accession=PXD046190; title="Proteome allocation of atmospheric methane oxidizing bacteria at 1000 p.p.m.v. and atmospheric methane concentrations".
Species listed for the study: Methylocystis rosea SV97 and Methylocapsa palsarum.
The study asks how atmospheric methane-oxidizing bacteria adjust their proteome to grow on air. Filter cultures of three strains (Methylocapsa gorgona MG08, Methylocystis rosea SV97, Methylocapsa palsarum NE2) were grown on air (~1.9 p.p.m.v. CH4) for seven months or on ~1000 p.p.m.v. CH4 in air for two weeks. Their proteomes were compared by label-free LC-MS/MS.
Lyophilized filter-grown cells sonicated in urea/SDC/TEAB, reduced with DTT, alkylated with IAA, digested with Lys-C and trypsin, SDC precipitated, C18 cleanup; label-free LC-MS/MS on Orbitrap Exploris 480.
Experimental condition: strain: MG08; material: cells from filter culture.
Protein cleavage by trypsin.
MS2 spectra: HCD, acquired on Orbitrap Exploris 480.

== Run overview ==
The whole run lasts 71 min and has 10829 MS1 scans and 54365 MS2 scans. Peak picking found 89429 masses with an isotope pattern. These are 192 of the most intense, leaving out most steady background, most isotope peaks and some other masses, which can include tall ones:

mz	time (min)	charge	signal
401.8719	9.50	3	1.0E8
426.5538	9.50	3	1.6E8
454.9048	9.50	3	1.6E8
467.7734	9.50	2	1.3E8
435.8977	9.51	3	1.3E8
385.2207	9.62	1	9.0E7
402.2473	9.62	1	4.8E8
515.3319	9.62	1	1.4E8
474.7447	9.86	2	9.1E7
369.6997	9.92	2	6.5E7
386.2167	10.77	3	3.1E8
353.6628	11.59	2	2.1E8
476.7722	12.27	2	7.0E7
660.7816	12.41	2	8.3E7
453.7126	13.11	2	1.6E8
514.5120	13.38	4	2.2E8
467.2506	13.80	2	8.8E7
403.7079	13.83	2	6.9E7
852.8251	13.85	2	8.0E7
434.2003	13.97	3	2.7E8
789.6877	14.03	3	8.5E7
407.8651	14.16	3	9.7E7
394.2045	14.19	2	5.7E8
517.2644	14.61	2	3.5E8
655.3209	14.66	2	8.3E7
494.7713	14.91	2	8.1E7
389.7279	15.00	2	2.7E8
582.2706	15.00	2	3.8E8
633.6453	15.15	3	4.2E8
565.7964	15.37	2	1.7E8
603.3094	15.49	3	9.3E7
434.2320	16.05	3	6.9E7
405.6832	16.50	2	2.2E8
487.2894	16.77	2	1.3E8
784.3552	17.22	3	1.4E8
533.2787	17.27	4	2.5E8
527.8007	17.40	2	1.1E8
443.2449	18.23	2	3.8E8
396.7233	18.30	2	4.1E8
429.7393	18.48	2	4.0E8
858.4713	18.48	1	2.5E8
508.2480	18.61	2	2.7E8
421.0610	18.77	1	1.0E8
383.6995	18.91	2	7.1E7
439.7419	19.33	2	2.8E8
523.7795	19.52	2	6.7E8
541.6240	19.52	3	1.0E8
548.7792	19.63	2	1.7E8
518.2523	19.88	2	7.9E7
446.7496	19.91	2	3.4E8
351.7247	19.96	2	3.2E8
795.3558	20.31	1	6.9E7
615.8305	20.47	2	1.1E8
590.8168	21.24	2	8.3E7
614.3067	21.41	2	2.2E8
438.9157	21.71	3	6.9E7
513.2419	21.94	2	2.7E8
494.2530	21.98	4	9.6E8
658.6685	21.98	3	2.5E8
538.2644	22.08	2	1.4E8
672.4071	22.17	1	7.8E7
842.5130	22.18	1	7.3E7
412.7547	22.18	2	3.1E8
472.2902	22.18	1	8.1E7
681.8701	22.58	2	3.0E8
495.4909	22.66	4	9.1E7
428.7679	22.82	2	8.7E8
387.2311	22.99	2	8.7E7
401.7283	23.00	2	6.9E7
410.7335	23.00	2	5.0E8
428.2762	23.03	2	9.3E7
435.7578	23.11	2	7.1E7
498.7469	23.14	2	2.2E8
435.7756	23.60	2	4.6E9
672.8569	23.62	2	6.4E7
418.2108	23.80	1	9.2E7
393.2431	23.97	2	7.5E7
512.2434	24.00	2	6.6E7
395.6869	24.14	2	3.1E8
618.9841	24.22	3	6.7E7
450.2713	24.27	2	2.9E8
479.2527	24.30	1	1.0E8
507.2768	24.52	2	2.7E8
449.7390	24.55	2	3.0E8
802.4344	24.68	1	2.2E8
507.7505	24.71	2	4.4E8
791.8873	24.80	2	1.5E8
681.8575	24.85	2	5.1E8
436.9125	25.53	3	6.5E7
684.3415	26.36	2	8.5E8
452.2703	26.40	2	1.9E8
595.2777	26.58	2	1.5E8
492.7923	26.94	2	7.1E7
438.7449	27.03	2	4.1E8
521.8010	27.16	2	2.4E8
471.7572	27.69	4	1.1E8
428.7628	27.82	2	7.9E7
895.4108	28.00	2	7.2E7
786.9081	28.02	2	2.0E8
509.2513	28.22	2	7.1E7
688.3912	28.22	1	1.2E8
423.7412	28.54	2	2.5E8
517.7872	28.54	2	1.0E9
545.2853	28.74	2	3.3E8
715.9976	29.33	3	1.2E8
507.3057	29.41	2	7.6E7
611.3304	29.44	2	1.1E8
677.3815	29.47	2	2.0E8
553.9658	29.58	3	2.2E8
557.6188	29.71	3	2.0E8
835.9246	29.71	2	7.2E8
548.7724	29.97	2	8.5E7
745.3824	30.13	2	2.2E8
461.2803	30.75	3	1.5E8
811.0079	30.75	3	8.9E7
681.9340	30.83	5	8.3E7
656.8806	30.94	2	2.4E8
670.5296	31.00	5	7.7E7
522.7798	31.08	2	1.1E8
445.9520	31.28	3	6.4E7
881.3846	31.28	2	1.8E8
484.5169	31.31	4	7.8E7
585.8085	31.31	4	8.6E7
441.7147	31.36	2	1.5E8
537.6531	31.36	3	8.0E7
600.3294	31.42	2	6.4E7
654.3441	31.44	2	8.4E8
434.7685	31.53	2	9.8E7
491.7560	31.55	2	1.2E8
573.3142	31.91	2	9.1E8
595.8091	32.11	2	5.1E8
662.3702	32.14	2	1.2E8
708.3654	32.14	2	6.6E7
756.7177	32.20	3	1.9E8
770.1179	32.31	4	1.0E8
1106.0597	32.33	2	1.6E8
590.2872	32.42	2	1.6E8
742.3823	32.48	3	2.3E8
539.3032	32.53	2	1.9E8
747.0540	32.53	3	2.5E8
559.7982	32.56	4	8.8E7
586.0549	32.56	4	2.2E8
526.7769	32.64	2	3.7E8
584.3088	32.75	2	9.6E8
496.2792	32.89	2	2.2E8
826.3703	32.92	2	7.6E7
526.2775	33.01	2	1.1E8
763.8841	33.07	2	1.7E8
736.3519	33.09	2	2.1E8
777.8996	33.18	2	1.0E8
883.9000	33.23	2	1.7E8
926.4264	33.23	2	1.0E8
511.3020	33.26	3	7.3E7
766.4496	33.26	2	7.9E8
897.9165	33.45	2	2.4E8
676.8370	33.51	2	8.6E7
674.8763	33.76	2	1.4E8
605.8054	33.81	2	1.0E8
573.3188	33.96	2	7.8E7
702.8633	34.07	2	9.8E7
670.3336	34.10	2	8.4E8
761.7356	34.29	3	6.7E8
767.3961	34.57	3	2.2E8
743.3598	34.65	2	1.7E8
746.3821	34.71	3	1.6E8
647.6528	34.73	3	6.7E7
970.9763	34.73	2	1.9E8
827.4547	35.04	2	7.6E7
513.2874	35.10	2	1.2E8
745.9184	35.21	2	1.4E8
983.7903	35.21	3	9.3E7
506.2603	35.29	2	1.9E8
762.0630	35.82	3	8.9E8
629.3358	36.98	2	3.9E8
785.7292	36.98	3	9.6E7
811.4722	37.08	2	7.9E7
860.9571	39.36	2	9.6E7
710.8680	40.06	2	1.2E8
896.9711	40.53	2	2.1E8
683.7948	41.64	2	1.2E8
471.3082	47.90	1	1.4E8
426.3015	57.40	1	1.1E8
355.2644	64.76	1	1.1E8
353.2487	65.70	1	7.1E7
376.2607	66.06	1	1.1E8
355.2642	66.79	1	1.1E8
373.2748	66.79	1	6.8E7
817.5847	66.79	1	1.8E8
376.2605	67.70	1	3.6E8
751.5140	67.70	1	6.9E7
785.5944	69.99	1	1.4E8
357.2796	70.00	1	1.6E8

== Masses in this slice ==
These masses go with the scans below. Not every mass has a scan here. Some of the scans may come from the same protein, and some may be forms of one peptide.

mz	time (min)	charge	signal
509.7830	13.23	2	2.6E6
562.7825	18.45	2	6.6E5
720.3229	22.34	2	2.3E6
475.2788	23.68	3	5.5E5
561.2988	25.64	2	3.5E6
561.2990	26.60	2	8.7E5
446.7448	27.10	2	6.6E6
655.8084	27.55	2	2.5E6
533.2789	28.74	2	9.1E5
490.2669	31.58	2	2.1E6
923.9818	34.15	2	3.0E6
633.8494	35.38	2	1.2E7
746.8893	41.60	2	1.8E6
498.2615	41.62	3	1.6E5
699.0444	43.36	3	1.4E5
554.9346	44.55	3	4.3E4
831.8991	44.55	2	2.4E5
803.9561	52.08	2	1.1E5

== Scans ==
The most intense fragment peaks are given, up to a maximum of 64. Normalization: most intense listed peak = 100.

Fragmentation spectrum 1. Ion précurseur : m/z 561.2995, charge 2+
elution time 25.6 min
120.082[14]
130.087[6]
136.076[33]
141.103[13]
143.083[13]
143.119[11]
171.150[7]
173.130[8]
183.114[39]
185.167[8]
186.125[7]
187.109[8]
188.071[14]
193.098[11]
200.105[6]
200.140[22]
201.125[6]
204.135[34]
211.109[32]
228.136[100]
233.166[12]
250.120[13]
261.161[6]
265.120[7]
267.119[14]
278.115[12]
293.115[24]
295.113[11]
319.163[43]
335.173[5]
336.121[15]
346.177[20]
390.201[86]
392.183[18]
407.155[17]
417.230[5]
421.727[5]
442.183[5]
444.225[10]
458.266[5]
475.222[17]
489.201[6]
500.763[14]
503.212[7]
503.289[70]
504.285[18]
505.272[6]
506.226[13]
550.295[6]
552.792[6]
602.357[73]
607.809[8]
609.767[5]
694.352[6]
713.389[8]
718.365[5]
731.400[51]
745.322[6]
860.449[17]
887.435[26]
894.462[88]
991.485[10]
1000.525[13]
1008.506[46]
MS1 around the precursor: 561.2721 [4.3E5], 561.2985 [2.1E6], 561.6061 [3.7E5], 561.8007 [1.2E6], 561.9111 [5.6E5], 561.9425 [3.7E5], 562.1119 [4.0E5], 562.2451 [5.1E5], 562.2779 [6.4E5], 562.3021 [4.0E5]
Assigned peaks: 136.076 Y immonium, 186.125 y1-H2O, 187.109 y1-NH3, 200.140 a2, 204.135 y1, 211.109 b2-NH3, 228.136 b2, 250.120 NY-CO internal, 265.120 YE-CO internal, 278.115 NY internal, 293.115 YE internal, 319.163 y2, 390.201 y3, 392.183 YEV internal, 503.212 b4-NH3, 503.289 y4, 505.272 YEVI internal, 506.226 NYEV internal, 552.792 precursor-NH3²⁺, 602.357 y5, 713.389 y6-H2O, 731.400 y6, 894.462 y7, 991.485 y8-NH3, 1008.506 y8
Interpretation: INYEVIADK[Carbamidomethyl]
Conf.: medium, 75%
Protein: Cold shock protein (Beta-ribbon, CspA family) (SAMN05444581_107153, A0A1I3Z8H8), if the peptide is right

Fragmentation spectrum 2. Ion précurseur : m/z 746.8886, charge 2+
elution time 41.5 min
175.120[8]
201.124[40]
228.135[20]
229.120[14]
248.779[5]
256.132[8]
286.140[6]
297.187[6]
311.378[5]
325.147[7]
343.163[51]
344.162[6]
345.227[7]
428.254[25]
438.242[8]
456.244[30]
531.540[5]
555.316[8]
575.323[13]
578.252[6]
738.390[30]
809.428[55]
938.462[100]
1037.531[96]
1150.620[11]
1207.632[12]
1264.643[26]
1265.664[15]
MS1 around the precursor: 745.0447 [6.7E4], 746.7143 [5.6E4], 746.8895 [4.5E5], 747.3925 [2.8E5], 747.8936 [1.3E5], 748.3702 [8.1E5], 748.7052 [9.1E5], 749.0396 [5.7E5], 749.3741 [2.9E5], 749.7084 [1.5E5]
Assigned peaks: 175.120 y1, 201.124 a2, 228.135 LGG internal, 229.120 b2, 286.140 b3, 325.147 b4-H2O, 343.163 b4, 345.227 y3, 428.254 a5, 438.242 b5-H2O, 456.244 b5, 555.316 b6, 575.323 y5, 738.390 y6, 809.428 y7, 938.462 y8, 1037.531 y9, 1150.620 y10, 1207.632 y11, 1264.643 y12
Interpretation: DLGGLVEAYTEVAR
Conf.: high, 99%
Protein: Phosphoribosylaminoimidazole-succinocarboxamide synthase (purC, A0A1I3WDQ7)

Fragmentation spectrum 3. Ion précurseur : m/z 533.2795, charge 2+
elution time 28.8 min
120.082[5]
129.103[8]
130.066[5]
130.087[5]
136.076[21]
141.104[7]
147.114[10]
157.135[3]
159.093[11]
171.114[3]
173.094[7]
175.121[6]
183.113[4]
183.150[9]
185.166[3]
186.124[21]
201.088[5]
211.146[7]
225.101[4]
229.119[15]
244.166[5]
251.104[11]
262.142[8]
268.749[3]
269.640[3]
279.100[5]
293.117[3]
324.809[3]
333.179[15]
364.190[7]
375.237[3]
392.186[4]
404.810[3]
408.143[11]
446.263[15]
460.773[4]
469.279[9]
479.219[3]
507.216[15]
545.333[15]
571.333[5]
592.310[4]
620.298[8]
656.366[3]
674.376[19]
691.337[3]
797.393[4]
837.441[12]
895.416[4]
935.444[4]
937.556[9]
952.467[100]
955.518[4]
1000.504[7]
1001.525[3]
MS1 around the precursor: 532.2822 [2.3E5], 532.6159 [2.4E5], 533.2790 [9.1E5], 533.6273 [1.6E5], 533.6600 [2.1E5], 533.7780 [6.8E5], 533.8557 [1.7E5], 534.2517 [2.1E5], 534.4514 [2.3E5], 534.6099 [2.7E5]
Assigned peaks: 129.103 y1-H2O, 130.087 y1-NH3, 136.076 Y immonium, 147.114 y1, 229.119 b2, 251.104 N[Deamidated]Y-CO internal, 262.142 y2, 279.100 N[Deamidated]Y internal, 293.117 YE internal, 333.179 y3, 364.190 a3, 392.186 b3, 408.143 N[Deamidated]YE internal, 446.263 y4, 507.216 N[Deamidated]YEV internal, 545.333 y5, 620.298 b5, 656.366 y6-H2O, 674.376 y6, 837.441 y7, 935.444 y8-NH3, 952.467 y8
Interpretation: IN[Deamidated]YEVIADK
Conf.: high, 99%
Protein: Cold shock protein (Beta-ribbon, CspA family) (SAMN05444581_107153, A0A1I3Z8H8)

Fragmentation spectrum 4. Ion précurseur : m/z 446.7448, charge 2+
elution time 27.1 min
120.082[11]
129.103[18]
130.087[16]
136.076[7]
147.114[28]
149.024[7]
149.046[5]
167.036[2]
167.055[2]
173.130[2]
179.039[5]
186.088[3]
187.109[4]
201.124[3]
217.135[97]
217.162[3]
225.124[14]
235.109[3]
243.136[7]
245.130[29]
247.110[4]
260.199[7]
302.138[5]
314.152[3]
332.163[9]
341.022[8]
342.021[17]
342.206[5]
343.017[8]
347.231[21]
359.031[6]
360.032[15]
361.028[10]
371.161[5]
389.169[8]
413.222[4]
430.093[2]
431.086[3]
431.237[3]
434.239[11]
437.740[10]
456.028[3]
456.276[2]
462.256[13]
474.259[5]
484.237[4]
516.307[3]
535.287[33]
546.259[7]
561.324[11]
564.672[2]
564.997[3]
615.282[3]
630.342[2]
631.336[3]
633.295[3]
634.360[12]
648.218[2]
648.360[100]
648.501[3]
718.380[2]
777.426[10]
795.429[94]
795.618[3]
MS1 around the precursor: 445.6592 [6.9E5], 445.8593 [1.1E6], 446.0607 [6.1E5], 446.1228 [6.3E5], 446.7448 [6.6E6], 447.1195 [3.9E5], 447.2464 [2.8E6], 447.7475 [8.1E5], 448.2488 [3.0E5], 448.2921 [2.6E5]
Assigned peaks: 120.082 F immonium, 129.103 y1-H2O, 130.087 y1-NH3, 147.114 y1, 173.130 SL-CO internal, 187.109 SV internal, 201.124 SL internal, 217.135 a2, 235.109 FS internal, 245.130 b2, 260.199 y2, 302.138 SVD internal, 314.152 b3-H2O, 332.163 b3, 347.231 y3, 389.169 SVDS internal, 413.222 b4-H2O, 431.237 b4, 437.740 precursor-H2O²⁺, 462.256 y4, 546.259 b5, 561.324 y5, 615.282 b6-H2O, 631.336 y6-NH3, 633.295 b6, 648.360 y6, 777.426 y7-H2O, 795.429 y7
Interpretation: PFSVDSLK
Conf.: high, 99%
Protein: Response regulator receiver domain-containing protein (SAMN05444581_101443, A0A1I3WA31)

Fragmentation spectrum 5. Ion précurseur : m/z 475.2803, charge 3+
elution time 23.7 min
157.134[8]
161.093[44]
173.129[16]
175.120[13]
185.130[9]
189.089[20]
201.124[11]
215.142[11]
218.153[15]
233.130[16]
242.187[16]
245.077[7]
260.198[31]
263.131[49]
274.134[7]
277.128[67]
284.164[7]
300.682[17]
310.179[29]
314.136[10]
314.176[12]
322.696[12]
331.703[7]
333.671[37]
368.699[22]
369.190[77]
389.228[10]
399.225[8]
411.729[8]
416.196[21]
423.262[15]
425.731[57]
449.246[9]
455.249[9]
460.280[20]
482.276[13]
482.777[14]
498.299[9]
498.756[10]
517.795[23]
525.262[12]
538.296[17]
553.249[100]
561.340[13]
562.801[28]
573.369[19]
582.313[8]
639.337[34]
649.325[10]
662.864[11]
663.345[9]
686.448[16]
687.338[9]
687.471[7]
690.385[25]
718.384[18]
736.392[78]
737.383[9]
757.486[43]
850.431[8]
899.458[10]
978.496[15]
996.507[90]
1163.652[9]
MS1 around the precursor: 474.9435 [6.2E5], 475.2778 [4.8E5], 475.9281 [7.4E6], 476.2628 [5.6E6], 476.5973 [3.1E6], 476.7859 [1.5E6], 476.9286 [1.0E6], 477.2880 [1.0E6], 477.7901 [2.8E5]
Assigned peaks: 242.187 y2-H2O, 260.198 y2, 277.128 b5²⁺, 314.176 IAE internal, 333.671 b6²⁺, 369.190 b7²⁺, 416.196 b4, 425.731 b8²⁺, 460.280 y4, 482.276 b9²⁺, 482.777 b9²⁺ M+1, 517.795 b10²⁺, 553.249 b5, 573.369 y5, 582.313 b11²⁺, 686.448 y6, 737.383 b7, 757.486 y7
Interpretation: RDSGHIALIAEIK picked at isotope +1
Conf.: fairly high, 90%
Protein: Indole-3-glycerol phosphate synthase (trpC, A0A1I3Y7X8)

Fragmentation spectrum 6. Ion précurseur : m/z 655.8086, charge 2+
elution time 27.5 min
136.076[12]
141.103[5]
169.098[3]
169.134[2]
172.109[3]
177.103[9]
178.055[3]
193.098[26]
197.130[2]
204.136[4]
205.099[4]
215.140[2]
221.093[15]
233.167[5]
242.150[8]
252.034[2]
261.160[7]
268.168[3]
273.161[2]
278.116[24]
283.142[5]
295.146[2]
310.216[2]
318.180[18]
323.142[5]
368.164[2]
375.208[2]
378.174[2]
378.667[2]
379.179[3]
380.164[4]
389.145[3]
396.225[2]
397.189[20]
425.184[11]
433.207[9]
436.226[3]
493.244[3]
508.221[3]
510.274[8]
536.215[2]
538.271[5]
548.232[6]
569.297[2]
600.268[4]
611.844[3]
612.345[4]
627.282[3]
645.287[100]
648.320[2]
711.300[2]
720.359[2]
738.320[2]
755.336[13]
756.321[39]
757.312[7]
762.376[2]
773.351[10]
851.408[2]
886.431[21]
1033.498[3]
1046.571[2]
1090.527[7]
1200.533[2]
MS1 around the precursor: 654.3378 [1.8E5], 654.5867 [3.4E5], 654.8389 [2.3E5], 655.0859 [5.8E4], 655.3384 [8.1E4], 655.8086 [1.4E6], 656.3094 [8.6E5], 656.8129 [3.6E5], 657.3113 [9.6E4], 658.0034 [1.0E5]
Assigned peaks: 136.076 Y immonium, 177.103 GF-CO internal, 193.098 a2, 204.136 y1, 205.099 GF internal, 221.093 b2, 242.150 IQ internal, 261.160 y2, 278.116 b3, 318.180 y3, 323.142 y6²⁺, 368.164 YGF internal, 378.174 y7-H2O²⁺, 378.667 y7-NH3²⁺, 397.189 a4, 425.184 b4, 433.207 y4, 510.274 a5, 538.271 b5, 548.232 y5, 627.282 y6-H2O, 645.287 y6, 648.320 b6-H2O, 755.336 y7-H2O, 756.321 y7-NH3, 773.351 y7, 886.431 y8, 1033.498 y9, 1090.527 y10
Interpretation: GYGFIQPDDGGK[Carbamidomethyl]
Conf.: low, 60%
Close rivals: GYGFIQPDD[Carbamidomethyl]GGK (very low, 10%)
Localization is not certain.
Protein: Cold shock protein (Beta-ribbon, CspA family) (SAMN05444581_107153, A0A1I3Z8H8), if the peptide is right

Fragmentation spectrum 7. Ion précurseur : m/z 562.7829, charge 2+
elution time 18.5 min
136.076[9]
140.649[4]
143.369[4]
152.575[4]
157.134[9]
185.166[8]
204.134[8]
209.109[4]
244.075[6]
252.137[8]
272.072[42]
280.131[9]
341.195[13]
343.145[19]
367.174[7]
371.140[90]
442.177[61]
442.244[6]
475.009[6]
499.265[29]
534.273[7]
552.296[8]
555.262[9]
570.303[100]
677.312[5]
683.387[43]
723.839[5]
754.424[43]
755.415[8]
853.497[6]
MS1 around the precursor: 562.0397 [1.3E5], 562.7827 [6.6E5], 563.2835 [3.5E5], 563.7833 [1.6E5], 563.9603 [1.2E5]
Assigned peaks: 204.134 y2, 244.075 a2, 272.072 b2, 341.195 y3, 343.145 a3, 367.174 AGTH internal, 371.140 b3, 442.177 b4, 442.244 y4, 499.265 y5, 552.296 y6-H2O, 555.262 b5, 570.303 y6, 683.387 y7, 754.424 y8, 853.497 y9
Interpretation: [Gln->pyro-Glu]-QC[Carbamidomethyl]VAIAGTHGK
Conf.: high, 99%
Protein: UDP-N-acetylmuramate--L-alanine ligase (murC, A0A1I4BLF1)

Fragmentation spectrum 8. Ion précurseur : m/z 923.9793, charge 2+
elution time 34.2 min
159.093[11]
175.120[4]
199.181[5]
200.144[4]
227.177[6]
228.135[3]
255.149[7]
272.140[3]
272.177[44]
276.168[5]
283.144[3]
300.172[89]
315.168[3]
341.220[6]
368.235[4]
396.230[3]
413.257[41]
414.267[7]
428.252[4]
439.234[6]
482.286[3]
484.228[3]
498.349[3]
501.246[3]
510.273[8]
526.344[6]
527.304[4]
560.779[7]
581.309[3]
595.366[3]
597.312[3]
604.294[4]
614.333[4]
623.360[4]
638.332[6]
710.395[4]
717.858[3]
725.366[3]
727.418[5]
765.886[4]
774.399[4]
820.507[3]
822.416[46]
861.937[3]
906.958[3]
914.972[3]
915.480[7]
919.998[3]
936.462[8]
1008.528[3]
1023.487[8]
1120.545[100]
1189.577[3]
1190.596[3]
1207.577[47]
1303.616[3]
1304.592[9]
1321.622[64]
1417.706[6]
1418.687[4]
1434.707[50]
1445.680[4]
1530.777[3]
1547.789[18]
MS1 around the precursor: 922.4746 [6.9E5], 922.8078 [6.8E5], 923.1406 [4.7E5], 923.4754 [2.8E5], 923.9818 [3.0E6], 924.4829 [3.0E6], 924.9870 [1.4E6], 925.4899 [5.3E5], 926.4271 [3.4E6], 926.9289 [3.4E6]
Assigned peaks: 159.093 W immonium, 175.120 y1, 199.181 LL-CO internal, 227.177 LL internal, 228.135 LN internal, 272.177 a2, 276.168 y2, 300.172 b2, 315.168 LNS internal, 341.220 LLN internal, 413.257 b3, 428.252 LLNS internal, 439.234 y3, 498.349 a4, 510.273 y4, 526.344 b4, 560.779 y11²⁺, 581.309 y5, 604.294 y12²⁺, 623.360 b5-NH3, 638.332 y6, 710.395 b6-NH3, 717.858 y14²⁺, 725.366 y7, 727.418 b6, 765.886 y15-NH3²⁺, 774.399 y15²⁺, 822.416 y8, 914.972 precursor-H2O²⁺, 936.462 y9, 1008.528 b9-NH3, 1023.487 y10, 1120.545 y11, 1189.577 y12-H2O, 1207.577 y12, 1303.616 y13-H2O, 1304.592 y13-NH3, 1321.622 y13, 1434.707 y14, 1530.777 y15-NH3, 1547.789 y15
Interpretation: WLLLNSPSNPSGAAYTR
Conf.: high, 99%
Protein: Aminotransferase (SAMN05444581_10488, A0A1I3XVT5)

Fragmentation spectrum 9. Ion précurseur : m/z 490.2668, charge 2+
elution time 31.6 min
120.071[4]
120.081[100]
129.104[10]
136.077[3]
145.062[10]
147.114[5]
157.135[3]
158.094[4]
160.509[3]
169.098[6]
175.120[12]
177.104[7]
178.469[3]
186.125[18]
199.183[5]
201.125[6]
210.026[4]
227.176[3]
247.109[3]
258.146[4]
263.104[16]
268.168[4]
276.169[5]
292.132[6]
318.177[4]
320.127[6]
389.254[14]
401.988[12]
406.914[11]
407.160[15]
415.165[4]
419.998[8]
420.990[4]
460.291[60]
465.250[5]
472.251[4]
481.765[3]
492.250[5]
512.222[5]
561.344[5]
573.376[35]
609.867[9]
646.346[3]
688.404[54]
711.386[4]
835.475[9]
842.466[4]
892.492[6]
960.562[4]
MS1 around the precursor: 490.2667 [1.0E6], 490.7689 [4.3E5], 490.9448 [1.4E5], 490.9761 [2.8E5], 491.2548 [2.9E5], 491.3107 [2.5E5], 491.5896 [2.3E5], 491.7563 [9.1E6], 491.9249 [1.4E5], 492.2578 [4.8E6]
Assigned peaks: 120.081 F immonium, 145.062 b2, 158.094 y1-NH3, 175.120 y1, 263.104 FD internal, 276.169 y2, 292.132 b3, 320.127 GFD internal, 389.254 y3, 407.160 b4, 460.291 y4, 573.376 y5, 688.404 y6, 835.475 y7, 892.492 y8
Interpretation: SGFDIALTR
Conf.: high, 99%
Protein: Imidazole glycerol phosphate synthase subunit HisF (hisF, A0A3G8M6Y9, Methylocystis rosea)

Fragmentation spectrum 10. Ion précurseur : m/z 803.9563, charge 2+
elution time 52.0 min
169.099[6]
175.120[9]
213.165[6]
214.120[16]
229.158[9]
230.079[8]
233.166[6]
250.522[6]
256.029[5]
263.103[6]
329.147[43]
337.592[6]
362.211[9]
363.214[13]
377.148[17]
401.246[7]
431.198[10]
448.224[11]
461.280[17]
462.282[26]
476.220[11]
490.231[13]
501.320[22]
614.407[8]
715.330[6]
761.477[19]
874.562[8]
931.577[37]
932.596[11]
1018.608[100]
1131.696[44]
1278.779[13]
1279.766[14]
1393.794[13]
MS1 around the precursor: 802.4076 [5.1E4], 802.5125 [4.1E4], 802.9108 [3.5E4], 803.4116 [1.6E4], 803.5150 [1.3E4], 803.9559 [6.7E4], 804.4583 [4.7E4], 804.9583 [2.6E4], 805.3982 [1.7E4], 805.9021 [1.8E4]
Assigned peaks: 175.120 y1, 214.120 b2, 230.079 ND internal, 263.103 DF internal, 329.147 b3, 377.148 NDF internal, 448.224 a4, 476.220 b4, 490.231 NDFL internal, 501.320 y5, 614.407 y6, 761.477 y7, 874.562 y8, 931.577 y9, 1018.608 y10, 1131.696 y11, 1278.779 y12, 1393.794 y13
Interpretation: VNDFLSGLFLGVGIR
Conf.: high, 99%
Protein: Phosphoribosylaminoimidazole-succinocarboxamide synthase (purC, A0A1I3WDQ7)

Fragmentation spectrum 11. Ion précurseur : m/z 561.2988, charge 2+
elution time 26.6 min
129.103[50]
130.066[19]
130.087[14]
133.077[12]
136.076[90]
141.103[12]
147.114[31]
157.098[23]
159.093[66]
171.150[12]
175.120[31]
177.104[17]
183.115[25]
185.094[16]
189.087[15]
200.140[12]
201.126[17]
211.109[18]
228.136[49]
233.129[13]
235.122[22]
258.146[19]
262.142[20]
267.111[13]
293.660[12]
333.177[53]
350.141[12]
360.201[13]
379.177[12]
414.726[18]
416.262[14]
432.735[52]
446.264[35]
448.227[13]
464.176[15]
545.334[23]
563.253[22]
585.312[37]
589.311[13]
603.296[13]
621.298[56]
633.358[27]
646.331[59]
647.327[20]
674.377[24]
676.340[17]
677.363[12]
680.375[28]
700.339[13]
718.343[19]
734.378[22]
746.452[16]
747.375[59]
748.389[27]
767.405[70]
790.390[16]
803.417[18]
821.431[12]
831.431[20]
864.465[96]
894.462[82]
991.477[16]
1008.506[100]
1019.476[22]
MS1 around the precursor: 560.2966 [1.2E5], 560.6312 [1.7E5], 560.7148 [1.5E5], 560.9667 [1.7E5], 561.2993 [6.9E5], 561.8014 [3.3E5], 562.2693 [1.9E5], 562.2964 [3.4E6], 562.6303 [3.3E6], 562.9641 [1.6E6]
Assigned peaks: none
Interpretation: unassigned

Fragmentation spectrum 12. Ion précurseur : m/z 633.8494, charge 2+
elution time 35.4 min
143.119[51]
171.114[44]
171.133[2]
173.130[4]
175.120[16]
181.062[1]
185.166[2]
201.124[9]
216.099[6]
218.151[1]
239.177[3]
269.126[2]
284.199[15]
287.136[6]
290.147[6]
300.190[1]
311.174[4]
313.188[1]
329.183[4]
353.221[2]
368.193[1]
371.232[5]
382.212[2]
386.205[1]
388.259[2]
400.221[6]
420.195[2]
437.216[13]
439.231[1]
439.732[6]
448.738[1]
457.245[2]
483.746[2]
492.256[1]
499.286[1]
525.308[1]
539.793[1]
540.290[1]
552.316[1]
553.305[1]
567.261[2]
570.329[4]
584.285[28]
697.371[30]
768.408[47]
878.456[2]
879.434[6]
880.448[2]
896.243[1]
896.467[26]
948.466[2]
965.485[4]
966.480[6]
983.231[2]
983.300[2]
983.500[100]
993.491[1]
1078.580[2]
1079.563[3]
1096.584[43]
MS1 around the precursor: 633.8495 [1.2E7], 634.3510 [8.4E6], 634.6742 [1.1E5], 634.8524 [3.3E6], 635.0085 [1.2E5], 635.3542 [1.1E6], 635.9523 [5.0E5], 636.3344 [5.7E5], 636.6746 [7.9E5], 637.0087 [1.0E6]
Assigned peaks: 143.119 a2, 171.114 b2, 173.130 IS-CO internal, 175.120 y1, 201.124 IS internal, 216.099 SQ internal, 269.126 SQA-H2O internal, 284.199 b3, 287.136 SQA internal, 290.147 y2, 311.174 ISQ-H2O internal, 313.188 QAL internal, 329.183 ISQ internal, 353.221 b4-H2O, 371.232 b4, 400.221 ISQA internal, 420.195 y3-NH3, 437.216 y3, 439.732 y7-H2O²⁺, 448.738 y7²⁺, 492.256 y8²⁺, 499.286 b5, 539.793 y9-H2O²⁺, 540.290 y9-H2O²⁺ M+1, 552.316 b6-H2O, 553.305 b6-NH3, 567.261 y4-NH3, 570.329 b6, 584.285 y4, 697.371 y5, 768.408 y6, 878.456 y7-H2O, 879.434 y7-NH3, 896.467 y7, 965.485 y8-H2O, 966.480 y8-NH3, 983.500 y8, 1078.580 y9-H2O, 1079.563 y9-NH3, 1096.584 y9
Interpretation: AVISQALFFDR
Conf.: high, 99%
Protein: Response regulator receiver domain-containing protein (SAMN05444581_101443, A0A1I3WA31)

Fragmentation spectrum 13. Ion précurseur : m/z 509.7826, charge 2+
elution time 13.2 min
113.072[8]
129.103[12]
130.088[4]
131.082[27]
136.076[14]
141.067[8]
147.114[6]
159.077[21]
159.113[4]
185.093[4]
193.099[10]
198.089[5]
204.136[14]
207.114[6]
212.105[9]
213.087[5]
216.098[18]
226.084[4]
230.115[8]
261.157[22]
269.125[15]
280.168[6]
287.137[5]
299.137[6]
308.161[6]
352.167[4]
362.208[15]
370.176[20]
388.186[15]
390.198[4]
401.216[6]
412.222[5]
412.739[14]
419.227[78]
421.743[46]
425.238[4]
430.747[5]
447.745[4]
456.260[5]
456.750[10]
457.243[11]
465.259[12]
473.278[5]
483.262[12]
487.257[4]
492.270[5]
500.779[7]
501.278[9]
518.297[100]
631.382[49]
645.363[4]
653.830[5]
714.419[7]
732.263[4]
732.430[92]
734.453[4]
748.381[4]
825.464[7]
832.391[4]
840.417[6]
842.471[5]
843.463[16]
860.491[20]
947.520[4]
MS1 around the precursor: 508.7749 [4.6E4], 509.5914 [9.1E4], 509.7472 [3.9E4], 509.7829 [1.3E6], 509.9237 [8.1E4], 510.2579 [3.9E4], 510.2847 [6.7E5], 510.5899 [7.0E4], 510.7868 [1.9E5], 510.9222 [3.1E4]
Assigned peaks: 129.103 y1-H2O, 130.088 y1-NH3, 131.082 a2, 141.067 b2-H2O, 147.114 y1, 159.077 b2, 198.089 SQ-H2O internal, 204.136 y2, 212.105 QT-H2O internal, 216.098 SQ internal, 230.115 QT internal, 261.157 y3, 269.125 b3-H2O, 287.137 b3, 362.208 y4, 370.176 b4-H2O, 388.186 b4, 401.216 y5-H2O, 419.227 y5, 421.743 y9-H2O²⁺, 430.747 y9²⁺, 465.259 y10-H2O²⁺, 483.262 b5-H2O, 500.779 precursor-H2O²⁺, 518.297 y6, 631.382 y7, 714.419 y8-H2O, 732.430 y8, 842.471 y9-H2O, 843.463 y9-NH3, 860.491 y9, 947.520 y10
Interpretation: ASQTIVGTGGK
Conf.: high, 99%
Protein: Aminotransferase (SAMN05444581_10488, A0A1I3XVT5)

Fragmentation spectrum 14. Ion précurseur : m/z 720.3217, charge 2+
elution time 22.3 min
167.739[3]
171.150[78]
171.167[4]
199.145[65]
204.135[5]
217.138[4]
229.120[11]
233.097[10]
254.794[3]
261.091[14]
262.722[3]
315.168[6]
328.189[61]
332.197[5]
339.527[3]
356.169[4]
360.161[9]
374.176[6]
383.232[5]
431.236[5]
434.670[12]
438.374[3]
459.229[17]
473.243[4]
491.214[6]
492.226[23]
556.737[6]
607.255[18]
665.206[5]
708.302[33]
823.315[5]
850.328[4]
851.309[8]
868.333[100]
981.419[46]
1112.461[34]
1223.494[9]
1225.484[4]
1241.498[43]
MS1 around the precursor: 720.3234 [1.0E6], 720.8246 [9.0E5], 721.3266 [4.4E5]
Assigned peaks: none
Interpretation: unassigned

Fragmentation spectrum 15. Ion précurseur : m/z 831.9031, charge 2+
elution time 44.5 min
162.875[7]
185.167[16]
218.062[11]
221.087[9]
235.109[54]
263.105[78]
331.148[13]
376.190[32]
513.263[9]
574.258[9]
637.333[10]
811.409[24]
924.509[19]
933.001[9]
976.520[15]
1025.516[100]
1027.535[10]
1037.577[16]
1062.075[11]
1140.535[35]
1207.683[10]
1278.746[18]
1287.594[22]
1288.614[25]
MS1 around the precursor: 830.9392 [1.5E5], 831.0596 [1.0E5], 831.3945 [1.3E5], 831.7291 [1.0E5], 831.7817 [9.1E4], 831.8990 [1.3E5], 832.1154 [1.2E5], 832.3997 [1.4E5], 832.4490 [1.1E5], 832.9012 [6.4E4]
Assigned peaks: 235.109 a2, 263.105 b2, 376.190 b3, 513.263 y8²⁺, 637.333 y5, 1025.516 y8, 1140.535 y9, 1287.594 y10, 1288.614 b10
Interpretation: DFLFDPYQVYEAR
Conf.: fairly high, 90%
Protein: Indole-3-glycerol phosphate synthase (trpC, A0A1I3Y7X8)

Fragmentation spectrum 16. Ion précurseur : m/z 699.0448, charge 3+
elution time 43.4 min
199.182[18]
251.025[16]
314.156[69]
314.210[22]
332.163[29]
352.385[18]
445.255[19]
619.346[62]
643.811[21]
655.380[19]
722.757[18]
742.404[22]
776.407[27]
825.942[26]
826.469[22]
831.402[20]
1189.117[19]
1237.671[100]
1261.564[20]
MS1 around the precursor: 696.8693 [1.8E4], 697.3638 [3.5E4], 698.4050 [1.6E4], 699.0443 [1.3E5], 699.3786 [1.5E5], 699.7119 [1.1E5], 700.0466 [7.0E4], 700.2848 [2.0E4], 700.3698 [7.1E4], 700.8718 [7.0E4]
Assigned peaks: 314.156 b3-H2O, 314.210 SIL internal, 332.163 b3, 445.255 b4, 619.346 y11²⁺, 655.380 y5, 742.404 y6, 776.407 y14²⁺, 825.942 y15²⁺, 1237.671 y11
Interpretation: MSILVNAEPVDALSMLVHR
Conf.: fairly high, 90%
Protein: Elongation factor 4 (lepA, A0A1I4A7R5)

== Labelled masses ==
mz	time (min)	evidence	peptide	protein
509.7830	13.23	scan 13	ASQTIVGTGGK	Aminotransferase (A0A1I3XVT5)
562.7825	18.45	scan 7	[Gln->pyro-Glu]-QC[Carbamidomethyl]VAIAGTHGK	murC
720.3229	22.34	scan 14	unknown	-
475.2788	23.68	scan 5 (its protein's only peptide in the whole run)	RDSGHIALIAEIK picked at isotope +1	trpC (rests on one peptide)
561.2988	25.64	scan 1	INYEVIADK[Carbamidomethyl] (uncertain)	Cold shock protein (Beta-ribbon, CspA family) (A0A1I3Z8H8), if the peptide is right
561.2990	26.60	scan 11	unknown	-
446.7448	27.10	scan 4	PFSVDSLK	Response regulator receiver domain-containing protein (A0A1I3WA31)
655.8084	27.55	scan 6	GYGFIQPDDGGK[Carbamidomethyl] (uncertain)	Cold shock protein (Beta-ribbon, CspA family) (A0A1I3Z8H8), if the peptide is right
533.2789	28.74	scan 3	IN[Deamidated]YEVIADK	Cold shock protein (Beta-ribbon, CspA family) (A0A1I3Z8H8)
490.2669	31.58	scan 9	SGFDIALTR	hisF
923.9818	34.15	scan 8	WLLLNSPSNPSGAAYTR	Aminotransferase (A0A1I3XVT5)
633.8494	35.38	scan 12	AVISQALFFDR	Response regulator receiver domain-containing protein (A0A1I3WA31)
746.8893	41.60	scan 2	DLGGLVEAYTEVAR	purC
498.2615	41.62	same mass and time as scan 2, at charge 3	DLGGLVEAYTEVAR	purC
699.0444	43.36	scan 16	MSILVNAEPVDALSMLVHR	lepA
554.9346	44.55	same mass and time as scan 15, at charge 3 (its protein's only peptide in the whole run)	DFLFDPYQVYEAR	trpC (rests on one peptide)
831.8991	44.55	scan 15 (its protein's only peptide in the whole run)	DFLFDPYQVYEAR	trpC (rests on one peptide)
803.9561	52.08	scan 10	VNDFLSGLFLGVGIR	purC

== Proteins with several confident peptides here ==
- Scans 2 and 10: 2 peptides of Phosphoribosylaminoimidazole-succinocarboxamide synthase (purC, A0A1I3WDQ7). These scans cover residues 168-182 and 231-244 of its 268 residues.
- Scans 4 and 12: 2 peptides of Response regulator receiver domain-containing protein (SAMN05444581_101443, A0A1I3WA31). These scans cover residues 242-260 of its 275 residues.
- Scans 5 and 15: 2 peptides of Indole-3-glycerol phosphate synthase (trpC, A0A1I3Y7X8). These scans cover residues 49-61 and 122-134 of its 276 residues.
- Scans 8 and 13: 2 peptides of Aminotransferase (SAMN05444581_10488, A0A1I3XVT5). These scans cover residues 91-101 and 167-183 of its 400 residues.